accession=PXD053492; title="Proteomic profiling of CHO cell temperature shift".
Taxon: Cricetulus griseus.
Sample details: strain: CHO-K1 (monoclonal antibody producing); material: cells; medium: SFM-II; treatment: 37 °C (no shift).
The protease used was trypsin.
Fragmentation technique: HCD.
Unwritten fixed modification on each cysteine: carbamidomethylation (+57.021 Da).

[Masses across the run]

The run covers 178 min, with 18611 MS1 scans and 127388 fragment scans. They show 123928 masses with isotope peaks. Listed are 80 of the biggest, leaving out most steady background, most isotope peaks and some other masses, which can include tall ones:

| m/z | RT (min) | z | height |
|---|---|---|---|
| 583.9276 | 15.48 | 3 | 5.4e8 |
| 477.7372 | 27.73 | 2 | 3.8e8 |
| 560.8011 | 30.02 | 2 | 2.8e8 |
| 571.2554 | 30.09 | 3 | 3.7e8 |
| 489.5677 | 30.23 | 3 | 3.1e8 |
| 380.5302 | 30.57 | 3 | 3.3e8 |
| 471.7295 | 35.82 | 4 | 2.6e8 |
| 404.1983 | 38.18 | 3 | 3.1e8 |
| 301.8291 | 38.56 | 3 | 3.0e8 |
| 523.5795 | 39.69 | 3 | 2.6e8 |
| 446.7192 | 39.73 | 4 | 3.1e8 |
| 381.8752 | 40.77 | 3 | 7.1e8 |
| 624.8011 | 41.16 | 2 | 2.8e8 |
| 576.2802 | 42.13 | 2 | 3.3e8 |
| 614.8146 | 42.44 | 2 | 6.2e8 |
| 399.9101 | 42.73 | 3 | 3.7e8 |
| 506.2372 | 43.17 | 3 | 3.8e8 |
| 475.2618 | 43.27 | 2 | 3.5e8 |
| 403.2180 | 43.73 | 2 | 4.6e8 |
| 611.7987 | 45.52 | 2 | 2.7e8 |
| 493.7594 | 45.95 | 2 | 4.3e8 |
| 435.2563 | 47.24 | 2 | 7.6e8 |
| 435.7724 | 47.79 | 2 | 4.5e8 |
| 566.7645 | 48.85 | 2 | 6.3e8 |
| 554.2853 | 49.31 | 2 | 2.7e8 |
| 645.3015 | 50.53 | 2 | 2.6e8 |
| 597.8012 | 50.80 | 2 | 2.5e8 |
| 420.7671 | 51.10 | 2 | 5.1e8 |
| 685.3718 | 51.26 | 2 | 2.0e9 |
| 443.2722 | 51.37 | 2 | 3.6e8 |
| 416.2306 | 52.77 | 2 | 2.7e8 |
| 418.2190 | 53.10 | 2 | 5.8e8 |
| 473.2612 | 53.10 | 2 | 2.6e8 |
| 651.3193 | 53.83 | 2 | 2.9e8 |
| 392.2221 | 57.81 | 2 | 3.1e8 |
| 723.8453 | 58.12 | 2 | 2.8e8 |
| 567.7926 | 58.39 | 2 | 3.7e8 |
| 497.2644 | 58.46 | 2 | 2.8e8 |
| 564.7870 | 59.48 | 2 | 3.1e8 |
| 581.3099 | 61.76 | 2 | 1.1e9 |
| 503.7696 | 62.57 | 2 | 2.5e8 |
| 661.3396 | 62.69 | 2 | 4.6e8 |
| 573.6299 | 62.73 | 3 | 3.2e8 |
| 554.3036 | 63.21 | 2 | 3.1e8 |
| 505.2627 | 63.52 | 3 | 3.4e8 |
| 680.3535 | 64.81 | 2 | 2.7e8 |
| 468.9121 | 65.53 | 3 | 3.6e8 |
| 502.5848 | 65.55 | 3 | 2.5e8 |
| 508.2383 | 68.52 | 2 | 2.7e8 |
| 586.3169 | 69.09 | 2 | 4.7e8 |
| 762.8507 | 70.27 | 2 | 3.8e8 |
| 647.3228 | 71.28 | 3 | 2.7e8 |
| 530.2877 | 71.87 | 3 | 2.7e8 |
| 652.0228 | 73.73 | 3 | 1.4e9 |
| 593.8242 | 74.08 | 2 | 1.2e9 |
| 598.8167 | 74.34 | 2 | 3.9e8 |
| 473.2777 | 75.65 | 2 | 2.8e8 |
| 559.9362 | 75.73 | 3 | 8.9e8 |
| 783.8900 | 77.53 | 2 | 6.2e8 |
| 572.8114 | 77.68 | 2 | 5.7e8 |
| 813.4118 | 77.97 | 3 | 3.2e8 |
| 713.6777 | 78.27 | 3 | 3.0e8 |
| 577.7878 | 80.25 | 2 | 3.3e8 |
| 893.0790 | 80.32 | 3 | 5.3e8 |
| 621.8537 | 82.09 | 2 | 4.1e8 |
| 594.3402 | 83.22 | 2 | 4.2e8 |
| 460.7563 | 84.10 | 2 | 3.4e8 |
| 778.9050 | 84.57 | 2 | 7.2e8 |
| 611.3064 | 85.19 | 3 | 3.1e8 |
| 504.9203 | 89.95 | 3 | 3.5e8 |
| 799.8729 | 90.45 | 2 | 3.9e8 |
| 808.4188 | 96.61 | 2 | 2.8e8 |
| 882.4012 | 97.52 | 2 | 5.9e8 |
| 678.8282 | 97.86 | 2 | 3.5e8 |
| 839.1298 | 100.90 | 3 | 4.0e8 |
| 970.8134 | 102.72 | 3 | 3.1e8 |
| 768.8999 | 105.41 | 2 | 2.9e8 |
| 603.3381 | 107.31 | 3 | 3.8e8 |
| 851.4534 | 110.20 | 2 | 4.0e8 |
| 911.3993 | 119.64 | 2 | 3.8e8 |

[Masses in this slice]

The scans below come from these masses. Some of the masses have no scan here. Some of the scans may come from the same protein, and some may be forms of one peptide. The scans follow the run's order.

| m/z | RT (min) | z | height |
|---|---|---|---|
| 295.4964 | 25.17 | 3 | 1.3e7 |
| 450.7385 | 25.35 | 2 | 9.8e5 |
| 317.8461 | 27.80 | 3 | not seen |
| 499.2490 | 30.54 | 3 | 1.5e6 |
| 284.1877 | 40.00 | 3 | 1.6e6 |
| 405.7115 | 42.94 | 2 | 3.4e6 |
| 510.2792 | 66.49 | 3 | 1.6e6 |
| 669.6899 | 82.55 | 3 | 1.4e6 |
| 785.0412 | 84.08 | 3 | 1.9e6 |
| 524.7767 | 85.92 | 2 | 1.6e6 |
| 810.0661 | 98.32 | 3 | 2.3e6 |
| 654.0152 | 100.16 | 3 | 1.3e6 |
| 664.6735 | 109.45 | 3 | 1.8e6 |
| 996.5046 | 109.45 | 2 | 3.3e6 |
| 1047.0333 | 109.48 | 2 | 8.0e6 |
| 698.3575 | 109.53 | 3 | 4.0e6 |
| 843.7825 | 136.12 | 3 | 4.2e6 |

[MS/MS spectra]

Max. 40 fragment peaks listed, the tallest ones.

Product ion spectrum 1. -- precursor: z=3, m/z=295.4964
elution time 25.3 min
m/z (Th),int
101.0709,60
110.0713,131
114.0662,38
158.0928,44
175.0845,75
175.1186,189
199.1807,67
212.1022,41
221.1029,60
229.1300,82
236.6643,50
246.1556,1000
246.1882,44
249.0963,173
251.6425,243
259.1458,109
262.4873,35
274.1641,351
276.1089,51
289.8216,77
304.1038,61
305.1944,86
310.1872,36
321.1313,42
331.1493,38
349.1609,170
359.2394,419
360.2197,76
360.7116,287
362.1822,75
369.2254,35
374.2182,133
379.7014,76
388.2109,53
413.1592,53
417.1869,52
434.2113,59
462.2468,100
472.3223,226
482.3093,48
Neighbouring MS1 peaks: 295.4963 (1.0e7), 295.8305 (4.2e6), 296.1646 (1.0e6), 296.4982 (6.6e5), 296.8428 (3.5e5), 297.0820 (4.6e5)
First choice: M[Oxidation]QHLIAR
Reliability: 0.99
Competing matches: none
Explained peaks: y1 (175.1186), y2 (246.1556), y3 (359.2394), y4 (472.3223), y4++ (236.6643), y5++ (305.1944), y6++ (369.2254), b3 (413.1592), y1-NH3 (158.0928), y2-NH3 (229.1300), y6-NH3++ (360.7116), b2-CH4SO (212.1022), b3-CH4SO (349.1609), b4-CH4SO (462.2468), prec-CH4SO+++ (274.1641), prec-NH3+++ (289.8216), immonium Q (101.0709), immonium H (110.0713)

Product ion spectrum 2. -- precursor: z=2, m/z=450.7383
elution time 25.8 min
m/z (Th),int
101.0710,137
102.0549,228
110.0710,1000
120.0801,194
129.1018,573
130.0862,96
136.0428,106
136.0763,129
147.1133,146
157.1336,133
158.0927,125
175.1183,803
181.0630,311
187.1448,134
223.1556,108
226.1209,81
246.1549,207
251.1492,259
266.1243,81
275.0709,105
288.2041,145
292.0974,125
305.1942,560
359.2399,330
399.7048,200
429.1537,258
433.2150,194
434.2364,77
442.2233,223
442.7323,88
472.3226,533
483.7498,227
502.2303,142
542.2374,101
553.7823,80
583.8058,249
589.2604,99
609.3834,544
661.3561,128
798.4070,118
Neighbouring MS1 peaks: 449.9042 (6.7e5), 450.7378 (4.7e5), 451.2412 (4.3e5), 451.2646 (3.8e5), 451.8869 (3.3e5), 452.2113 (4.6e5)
Relative to scan 1, this peptide measures about 15.99 Da heavier. Recurring here: that scan's y1, y2, y3, y4 and y5++. Moved by the same mass: that scan's b3 to 429.1537.
First choice: M[Dioxidation]QHLIAR
Reliability: 0.85
Competing matches: anything else, probability 0.15
Explained peaks: y1 (175.1183), y2 (246.1549), y3 (359.2399), y4 (472.3226), y5 (609.3834), y5++ (305.1942), b2 (292.0974), b3 (429.1537), b4 (542.2374), y1-NH3 (158.0927), b2-NH3 (275.0709), a1 (136.0428), prec-NH3++ (442.2233), int HL-CO (223.1556), int HL (251.1492), int QH (266.1243), immonium Q (101.0710), immonium H (110.0710)

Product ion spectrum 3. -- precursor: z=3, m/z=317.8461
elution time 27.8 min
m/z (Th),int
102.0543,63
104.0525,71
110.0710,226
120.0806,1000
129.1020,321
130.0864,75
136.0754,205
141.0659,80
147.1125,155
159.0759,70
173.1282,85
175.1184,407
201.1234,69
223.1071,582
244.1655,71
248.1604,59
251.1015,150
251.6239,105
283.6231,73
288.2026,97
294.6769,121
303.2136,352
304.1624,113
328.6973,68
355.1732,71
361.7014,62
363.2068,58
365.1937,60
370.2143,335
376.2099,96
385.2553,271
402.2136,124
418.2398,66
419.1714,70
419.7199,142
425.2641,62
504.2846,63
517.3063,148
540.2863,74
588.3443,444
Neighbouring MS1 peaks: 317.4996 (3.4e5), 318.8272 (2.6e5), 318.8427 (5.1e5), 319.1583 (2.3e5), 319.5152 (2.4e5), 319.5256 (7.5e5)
First choice: LSYAVDKR
Reliability: 0.99
Competing matches: none
Explained peaks: y1 (175.1184), y2 (303.2136), y3 (418.2398), y4 (517.3063), y5 (588.3443), y5++ (294.6769), y6++ (376.2099), y7++ (419.7199), b2 (201.1234), a2 (173.1282), immonium Y (136.0754)

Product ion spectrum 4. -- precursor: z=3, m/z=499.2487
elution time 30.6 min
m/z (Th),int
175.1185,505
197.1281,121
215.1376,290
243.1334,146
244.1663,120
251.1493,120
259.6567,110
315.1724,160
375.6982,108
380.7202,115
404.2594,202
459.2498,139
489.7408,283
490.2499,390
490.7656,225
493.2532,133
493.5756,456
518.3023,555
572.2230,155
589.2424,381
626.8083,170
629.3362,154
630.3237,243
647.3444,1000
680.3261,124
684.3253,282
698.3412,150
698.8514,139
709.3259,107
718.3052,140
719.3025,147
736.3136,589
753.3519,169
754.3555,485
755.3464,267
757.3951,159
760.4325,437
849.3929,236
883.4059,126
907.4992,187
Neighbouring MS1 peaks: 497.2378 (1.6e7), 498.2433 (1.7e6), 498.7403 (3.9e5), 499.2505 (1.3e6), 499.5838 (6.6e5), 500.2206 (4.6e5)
First choice: KDSEEFLENTKR
Reliability: 0.99
Competing matches: none
Explained peaks: y1 (175.1185), y3 (404.2594), y4 (518.3023), y4++ (259.6567), y5 (647.3444), y6 (760.4325), y6++ (380.7202), y7 (907.4992), y10++ (626.8083), y11++ (684.3253), b5 (589.2424), b6 (736.3136), b7 (849.3929), y5-H2O (629.3362), y5-NH3 (630.3237), y5-H2O++ (315.1724), b5-NH3 (572.2230), b6-H2O (718.3052), prec-H2O+++ (493.2532), prec-NH3+++ (493.5756), int LE-CO (215.1376), int LE (243.1334)

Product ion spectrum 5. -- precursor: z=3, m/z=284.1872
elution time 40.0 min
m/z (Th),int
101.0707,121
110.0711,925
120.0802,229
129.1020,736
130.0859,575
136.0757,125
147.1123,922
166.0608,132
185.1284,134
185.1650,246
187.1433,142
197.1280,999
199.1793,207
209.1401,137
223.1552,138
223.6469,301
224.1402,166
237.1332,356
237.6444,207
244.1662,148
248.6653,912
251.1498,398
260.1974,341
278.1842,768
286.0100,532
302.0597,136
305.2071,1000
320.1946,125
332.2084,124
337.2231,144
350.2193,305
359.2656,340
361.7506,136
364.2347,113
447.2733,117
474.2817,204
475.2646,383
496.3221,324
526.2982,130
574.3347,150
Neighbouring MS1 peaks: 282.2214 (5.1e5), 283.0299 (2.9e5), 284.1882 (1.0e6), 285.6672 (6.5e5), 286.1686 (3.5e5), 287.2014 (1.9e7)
First choice: QLLHVIK
Reliability: 0.98
Competing matches: none
Explained peaks: y1 (147.1123), y2 (260.1974), y3 (359.2656), y4 (496.3221), y4++ (248.6653), y5++ (305.2071), y6++ (361.7506), y1-H2O (129.1020), y1-NH3 (130.0859), b2-H2O (224.1402), b3-H2O (337.2231), b4-H2O (474.2817), b4-NH3 (475.2646), b4-H2O++ (237.6444), b5-NH3 (574.3347), a1 (101.0707), prec-H2O+++ (278.1842), int HV-CO (209.1401), int LH-CO (223.1552), int HV (237.1332), int LH (251.1498), int LHV (350.2193), int LLH (364.2347), immonium H (110.0711)

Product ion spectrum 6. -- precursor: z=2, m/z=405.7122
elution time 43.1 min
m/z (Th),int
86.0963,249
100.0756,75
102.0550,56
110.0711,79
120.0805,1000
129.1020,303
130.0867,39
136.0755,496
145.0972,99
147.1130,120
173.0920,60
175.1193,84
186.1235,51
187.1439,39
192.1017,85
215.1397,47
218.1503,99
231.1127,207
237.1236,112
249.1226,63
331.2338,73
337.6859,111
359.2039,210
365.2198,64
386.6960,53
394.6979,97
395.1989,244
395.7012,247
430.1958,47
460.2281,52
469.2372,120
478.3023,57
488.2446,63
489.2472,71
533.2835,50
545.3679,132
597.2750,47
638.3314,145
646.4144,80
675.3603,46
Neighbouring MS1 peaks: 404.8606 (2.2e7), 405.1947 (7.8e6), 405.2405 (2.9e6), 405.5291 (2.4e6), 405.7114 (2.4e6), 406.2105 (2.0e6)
First choice: ATCLFAK
Reliability: 0.99
Competing matches: none
Explained peaks: y1 (147.1130), y2 (218.1503), y3 (365.2198), y4 (478.3023), y5 (638.3314), b2 (173.0920), y1-H2O (129.1020), y1-NH3 (130.0867), a2 (145.0972), immonium L/I (86.0963), immonium F (120.0805)

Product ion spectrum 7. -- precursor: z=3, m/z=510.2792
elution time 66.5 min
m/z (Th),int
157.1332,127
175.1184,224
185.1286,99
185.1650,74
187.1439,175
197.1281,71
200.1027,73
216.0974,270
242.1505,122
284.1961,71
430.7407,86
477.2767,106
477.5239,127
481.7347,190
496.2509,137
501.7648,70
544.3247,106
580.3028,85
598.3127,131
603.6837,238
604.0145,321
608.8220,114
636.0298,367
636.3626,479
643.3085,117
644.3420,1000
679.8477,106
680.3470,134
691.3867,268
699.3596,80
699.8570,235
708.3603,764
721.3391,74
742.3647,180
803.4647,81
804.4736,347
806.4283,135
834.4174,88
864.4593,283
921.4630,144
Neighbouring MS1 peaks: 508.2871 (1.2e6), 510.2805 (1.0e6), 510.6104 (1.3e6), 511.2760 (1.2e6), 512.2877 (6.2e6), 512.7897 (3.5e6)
First choice: IQAQIDRFPIGDR
Reliability: 0.90
Competing matches: none
Explained peaks: y1 (175.1184), y7++ (430.7407), y10++ (608.8220), y11++ (644.3420), y12++ (708.3603), b2 (242.1505), y12-H2O++ (699.3596), y12-NH3++ (699.8570)

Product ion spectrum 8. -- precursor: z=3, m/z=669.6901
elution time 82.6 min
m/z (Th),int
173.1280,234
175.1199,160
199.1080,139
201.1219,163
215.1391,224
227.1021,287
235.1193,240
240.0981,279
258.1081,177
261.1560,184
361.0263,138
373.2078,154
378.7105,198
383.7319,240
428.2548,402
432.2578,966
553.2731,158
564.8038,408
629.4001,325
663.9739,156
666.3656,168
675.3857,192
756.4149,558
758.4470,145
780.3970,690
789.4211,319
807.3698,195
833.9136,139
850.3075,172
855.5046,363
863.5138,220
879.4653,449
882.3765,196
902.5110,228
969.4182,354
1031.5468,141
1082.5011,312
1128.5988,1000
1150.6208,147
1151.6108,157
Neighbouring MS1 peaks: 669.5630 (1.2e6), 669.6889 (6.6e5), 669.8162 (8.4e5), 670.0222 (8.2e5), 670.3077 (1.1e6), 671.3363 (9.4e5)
First choice: HQLSSLNVPELNSINVSR
Reliability: 0.99
Competing matches: none
Explained peaks: y1 (175.1199), y6 (675.3857), y7 (789.4211), y8 (902.5110), y9 (1031.5468), y10 (1128.5988), y10++ (564.8038), b5 (553.2731), b6 (666.3656), b7 (780.3970), b8 (879.4653)

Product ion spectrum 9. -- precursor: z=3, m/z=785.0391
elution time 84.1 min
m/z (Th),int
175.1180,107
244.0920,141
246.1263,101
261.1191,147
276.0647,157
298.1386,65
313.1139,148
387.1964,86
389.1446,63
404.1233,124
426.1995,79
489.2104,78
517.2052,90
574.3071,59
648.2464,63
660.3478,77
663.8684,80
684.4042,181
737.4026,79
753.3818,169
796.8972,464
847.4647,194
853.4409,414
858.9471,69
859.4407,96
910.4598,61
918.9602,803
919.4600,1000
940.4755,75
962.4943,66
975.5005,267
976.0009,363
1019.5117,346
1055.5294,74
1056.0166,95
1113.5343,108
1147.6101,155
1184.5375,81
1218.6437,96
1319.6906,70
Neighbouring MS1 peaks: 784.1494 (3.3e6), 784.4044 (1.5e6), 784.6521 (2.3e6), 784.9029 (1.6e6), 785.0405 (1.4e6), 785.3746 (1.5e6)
First choice: GADCIMLSGETAKGDYPLEAVR
Reliability: 0.99
Competing matches: none
Explained peaks: y1 (175.1180), y6 (684.4042), y7 (847.4647), y8 (962.4943), y9 (1019.5117), y10 (1147.6101), y10++ (574.3071), y11 (1218.6437), y12 (1319.6906), y12++ (660.3478), y14++ (753.3818), y15++ (796.8972), y16++ (853.4409), y17++ (918.9602), y18++ (975.5005), b3 (244.0920), b4 (404.1233), b5 (517.2052), b6 (648.2464), a5 (489.2104), int DC (276.0647), int DCI (389.1446), y17++ iso1 (919.4600), y18++ iso1 (976.0009)

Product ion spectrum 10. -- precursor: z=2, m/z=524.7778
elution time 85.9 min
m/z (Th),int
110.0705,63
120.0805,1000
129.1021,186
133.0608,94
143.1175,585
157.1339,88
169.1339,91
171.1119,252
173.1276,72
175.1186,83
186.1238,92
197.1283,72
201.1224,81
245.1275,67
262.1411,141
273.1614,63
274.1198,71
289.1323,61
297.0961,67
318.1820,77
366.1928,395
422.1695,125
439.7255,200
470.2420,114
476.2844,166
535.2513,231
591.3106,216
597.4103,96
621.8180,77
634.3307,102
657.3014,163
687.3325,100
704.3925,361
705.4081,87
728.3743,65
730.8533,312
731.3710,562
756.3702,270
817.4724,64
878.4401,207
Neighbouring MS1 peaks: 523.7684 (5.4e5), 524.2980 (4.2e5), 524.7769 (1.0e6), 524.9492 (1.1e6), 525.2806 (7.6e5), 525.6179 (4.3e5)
First choice: GIFPVLCKD
Reliability: 0.99
Competing matches: none
Explained peaks: y2 (262.1411), y3 (422.1695), y4 (535.2513), y5 (634.3307), y6 (731.3710), y6++ (366.1928), y7 (878.4401), y7++ (439.7255), b2 (171.1119), b3 (318.1820), a2 (143.1175), int PV-CO (169.1339), int PV (197.1283), int FP (245.1275), int LC (274.1198), int CK (289.1323), int PVLC (470.2420), immonium F (120.0805)

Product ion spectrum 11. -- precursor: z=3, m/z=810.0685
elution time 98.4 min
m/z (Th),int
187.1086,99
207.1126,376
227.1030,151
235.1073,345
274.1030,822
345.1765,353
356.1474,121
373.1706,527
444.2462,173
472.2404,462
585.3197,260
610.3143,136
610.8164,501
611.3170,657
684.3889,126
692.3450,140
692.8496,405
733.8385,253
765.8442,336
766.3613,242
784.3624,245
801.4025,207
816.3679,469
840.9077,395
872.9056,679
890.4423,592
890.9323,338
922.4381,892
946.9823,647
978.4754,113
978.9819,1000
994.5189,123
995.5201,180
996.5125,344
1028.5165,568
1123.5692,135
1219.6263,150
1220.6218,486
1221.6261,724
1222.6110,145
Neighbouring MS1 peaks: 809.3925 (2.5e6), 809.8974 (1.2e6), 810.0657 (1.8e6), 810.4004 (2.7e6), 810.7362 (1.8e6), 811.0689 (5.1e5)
First choice: TGDVVIVLTGW[Dioxidation]RPGSGYTNTM[Oxidation]R
Reliability: 0.25
Competing matches: TGDVVIVLTGW[Dioxidation]RP[Oxidation]GSGYTNTMR, probability 0.10; anything else, probability 0.65
Too few site-determining ions to place the modification firmly.
Explained peaks, taking the likeliest candidate: y13++ (765.8442), y14++ (816.3679), y15++ (872.9056), y16++ (922.4381), y17++ (978.9819), y18++ (1028.5165), b3 (274.1030), b4 (373.1706), b5 (472.2404), b6 (585.3197), b7 (684.3889), y13-CH4SO++ (733.8385), y14-CH4SO++ (784.3624), y15-CH4SO++ (840.9077), y16-CH4SO++ (890.4423), y17-CH4SO++ (946.9823), y18-CH4SO++ (996.5125), a4 (345.1765), a5 (444.2462)

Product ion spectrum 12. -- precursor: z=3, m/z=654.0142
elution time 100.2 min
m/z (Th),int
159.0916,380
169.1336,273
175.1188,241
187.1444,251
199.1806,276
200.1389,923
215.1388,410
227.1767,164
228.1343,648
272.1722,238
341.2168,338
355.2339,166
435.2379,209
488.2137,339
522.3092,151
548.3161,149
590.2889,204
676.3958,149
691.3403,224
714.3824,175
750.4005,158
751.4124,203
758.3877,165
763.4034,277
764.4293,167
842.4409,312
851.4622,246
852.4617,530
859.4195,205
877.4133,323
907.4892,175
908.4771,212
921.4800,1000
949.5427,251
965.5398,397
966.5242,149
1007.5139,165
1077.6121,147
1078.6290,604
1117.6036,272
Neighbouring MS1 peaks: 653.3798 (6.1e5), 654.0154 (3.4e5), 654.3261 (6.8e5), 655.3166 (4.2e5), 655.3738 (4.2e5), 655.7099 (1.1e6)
First choice: LLQPDFQPVSASQLYPR as its M+1 isotope
Reliability: 0.99
Competing matches: none
Explained peaks: y1 (175.1188), y2 (272.1722), y3 (435.2379), y4 (548.3161), y6 (763.4034), y8 (921.4800), y10 (1117.6036), b2 (227.1767), b3 (355.2339), b6 (714.3824), b7 (842.4409), a2 (199.1806), int QPDF (488.2137)

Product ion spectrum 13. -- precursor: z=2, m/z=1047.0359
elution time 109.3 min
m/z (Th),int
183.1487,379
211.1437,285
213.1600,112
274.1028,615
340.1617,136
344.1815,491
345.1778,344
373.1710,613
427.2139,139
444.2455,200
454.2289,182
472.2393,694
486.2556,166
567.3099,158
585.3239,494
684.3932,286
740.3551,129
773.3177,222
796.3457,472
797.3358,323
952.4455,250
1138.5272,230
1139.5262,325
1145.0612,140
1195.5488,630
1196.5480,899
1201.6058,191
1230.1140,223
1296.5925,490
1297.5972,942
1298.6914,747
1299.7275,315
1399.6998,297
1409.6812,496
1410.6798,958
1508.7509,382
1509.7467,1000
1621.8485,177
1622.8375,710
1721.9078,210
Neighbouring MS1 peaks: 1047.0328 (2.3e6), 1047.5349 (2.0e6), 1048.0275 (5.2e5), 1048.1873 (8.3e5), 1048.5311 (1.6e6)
First choice: TGDVVIVLTGWRPGSGYTNT
Reliability: 0.99
Competing matches: none
Explained peaks: y8 (796.3457), y9 (952.4455), y10 (1138.5272), y11 (1195.5488), y12 (1296.5925), y13 (1409.6812), y14 (1508.7509), b3 (274.1028), b4 (373.1710), b5 (472.2393), b6 (585.3239), b7 (684.3932), b5-H2O (454.2289), b6-H2O (567.3099), a4 (345.1778), a5 (444.2455), y10 iso1 (1139.5262), y11 iso1 (1196.5480)

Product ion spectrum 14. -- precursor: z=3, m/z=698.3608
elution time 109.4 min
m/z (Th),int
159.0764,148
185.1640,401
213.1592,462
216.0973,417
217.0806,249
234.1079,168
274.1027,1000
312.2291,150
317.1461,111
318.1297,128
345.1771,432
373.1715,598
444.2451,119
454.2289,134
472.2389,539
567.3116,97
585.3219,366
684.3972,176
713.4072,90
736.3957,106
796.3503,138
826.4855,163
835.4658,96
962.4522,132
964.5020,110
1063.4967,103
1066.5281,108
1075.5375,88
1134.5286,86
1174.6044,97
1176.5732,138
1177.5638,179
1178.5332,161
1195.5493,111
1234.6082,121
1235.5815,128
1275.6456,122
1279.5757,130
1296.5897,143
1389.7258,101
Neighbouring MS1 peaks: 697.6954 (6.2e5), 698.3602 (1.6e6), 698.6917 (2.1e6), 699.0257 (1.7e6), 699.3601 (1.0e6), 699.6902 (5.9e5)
The same neutral mass as scan 13, at another charge and at about the same time. Shared peaks include scan 13's b3, b4, b5, b6, b7, y8, y11 and y12.
First choice: TGDVVIVLTGWRPGSGYTNT
Reliability: 0.99
Competing matches: none
Explained peaks: y2 (234.1079), y8 (796.3503), y11 (1195.5493), y12 (1296.5897), b2 (159.0764), b3 (274.1027), b4 (373.1715), b5 (472.2389), b6 (585.3219), b7 (684.3972), y2-H2O (216.0973), y2-NH3 (217.0806), y3-H2O (317.1461), y3-NH3 (318.1297), y12-NH3 (1279.5757), b5-H2O (454.2289), b6-H2O (567.3116), a4 (345.1771), a5 (444.2451), int VI-CO (185.1640), int VI (213.1592), int VVI (312.2291)

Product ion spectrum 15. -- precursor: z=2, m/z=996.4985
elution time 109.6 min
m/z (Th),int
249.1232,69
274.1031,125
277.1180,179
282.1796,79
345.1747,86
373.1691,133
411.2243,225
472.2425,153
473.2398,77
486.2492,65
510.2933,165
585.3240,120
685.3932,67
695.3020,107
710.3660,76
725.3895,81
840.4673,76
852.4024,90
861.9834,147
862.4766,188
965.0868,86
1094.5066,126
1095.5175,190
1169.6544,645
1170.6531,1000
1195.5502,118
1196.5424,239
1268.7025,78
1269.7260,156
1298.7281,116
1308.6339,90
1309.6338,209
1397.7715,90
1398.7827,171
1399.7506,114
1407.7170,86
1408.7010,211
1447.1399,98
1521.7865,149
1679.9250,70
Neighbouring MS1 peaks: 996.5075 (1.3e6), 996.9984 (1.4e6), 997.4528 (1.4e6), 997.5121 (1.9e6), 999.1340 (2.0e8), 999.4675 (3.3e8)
Compared with scan 13, the neutral mass is about 101.07 Da lighter. The two peak together, so the shorter may have broken off the longer in the ion source. Shared peaks include scan 13's b3, b4, b5 and b6. Moved by the same mass: that scan's y13 to 1308.6339 (y12 here).
First choice: TGDVVIVLTGWRPGSGYTN
Reliability: 0.90
Competing matches: none
Explained peaks: y7 (695.3020), y10 (1094.5066), y11 (1195.5502), y12 (1308.6339), y13 (1407.7170), b3 (274.1031), b4 (373.1691), b5 (472.2425), b6 (585.3240), b15-NH3 (1521.7865), a4 (345.1747)

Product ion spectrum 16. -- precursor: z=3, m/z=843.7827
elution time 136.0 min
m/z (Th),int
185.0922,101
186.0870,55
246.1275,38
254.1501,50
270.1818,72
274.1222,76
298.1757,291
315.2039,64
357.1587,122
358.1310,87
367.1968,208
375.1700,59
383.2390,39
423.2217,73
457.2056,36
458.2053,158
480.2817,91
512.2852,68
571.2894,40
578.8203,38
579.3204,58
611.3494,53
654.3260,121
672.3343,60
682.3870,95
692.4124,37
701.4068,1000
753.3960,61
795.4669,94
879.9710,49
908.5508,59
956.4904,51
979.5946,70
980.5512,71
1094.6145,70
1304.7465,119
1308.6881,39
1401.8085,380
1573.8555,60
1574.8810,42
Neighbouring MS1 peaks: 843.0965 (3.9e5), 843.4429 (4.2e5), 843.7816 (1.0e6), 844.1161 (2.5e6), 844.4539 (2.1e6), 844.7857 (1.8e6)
First choice: [Acetyl]-AALCLTVNAGDPPLDALLAVEHVK
Reliability: 0.99
Competing matches: none
Explained peaks: y3 (383.2390), y4 (512.2852), y5 (611.3494), y6 (682.3870), y7 (795.4669), y8 (908.5508), y9 (979.5946), y10 (1094.6145), y12 (1304.7465), y13 (1401.8085), y13++ (701.4068), y15 (1573.8555), y17++ (879.9710), b2 (185.0922), b3 (298.1757), b4 (458.2053), b5 (571.2894), b6 (672.3343), b9 (956.4904), b6-H2O (654.3260), b7-H2O (753.3960), a3 (270.1818), int NA (186.0870), int LC-CO (246.1275), int LC (274.1222), int CLT-H2O (357.1587), int CLT (375.1700), int DPPL (423.2217)

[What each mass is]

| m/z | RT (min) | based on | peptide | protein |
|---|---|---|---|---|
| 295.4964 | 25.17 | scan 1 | M[Oxidation]QHLIAR | Pkm |
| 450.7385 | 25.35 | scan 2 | M[Dioxidation]QHLIAR | Pkm |
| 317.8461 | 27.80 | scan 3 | LSYAVDKR | Esf1 |
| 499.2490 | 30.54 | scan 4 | KDSEEFLENTKR | Esf1 |
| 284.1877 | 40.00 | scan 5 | QLLHVIK | Esf1 |
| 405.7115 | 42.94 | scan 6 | ATCLFAK | LAMP2 |
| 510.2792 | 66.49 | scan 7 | IQAQIDRFPIGDR | RAN binding protein 9 (A0A8C2M4L4) |
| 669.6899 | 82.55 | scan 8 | HQLSSLNVPELNSINVSR | RAN binding protein 9 (A0A8C2M4L4) |
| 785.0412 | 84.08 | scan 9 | GADCIMLSGETAKGDYPLEAVR | Pkm |
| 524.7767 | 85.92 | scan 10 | GIFPVLCKD | Pkm |
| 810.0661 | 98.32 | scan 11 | TGDVVIVLTGW[Dioxidation]RPGSGYTNTM[Oxidation]R (only a guess) | Pkm, if the peptide is right |
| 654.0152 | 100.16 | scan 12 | LLQPDFQPVSASQLYPR as its M+1 isotope | Dctn4 |
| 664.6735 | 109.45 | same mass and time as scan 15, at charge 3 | TGDVVIVLTGWRPGSGYTN | Pkm |
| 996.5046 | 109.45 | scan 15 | TGDVVIVLTGWRPGSGYTN | Pkm |
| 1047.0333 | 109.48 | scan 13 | TGDVVIVLTGWRPGSGYTNT | Pkm |
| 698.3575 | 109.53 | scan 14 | TGDVVIVLTGWRPGSGYTNT | Pkm |
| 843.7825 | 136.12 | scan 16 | [Acetyl]-AALCLTVNAGDPPLDALLAVEHVK | EPRS1 |

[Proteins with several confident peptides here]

- Scans 1, 2, 9, 10, 13, 14 and 15: 5 peptides of Pyruvate kinase (Pkm, A0A9J7K853). These scans cover residues 415-443, 528-536 and 565-584 of its 591 residues. Scan 11 may belong here too.
- Scans 3, 4 and 5: 3 peptides of ESF1 homolog isoform X3 (Esf1, A0A9J7JV48). These scans cover residues 49-56, 158-169 and 567-573 of its 834 residues.
- Scans 7 and 8: 2 peptides of RAN binding protein 9 (A0A8C2M4L4). These scans cover residues 344-356 and 526-543 of its 723 residues.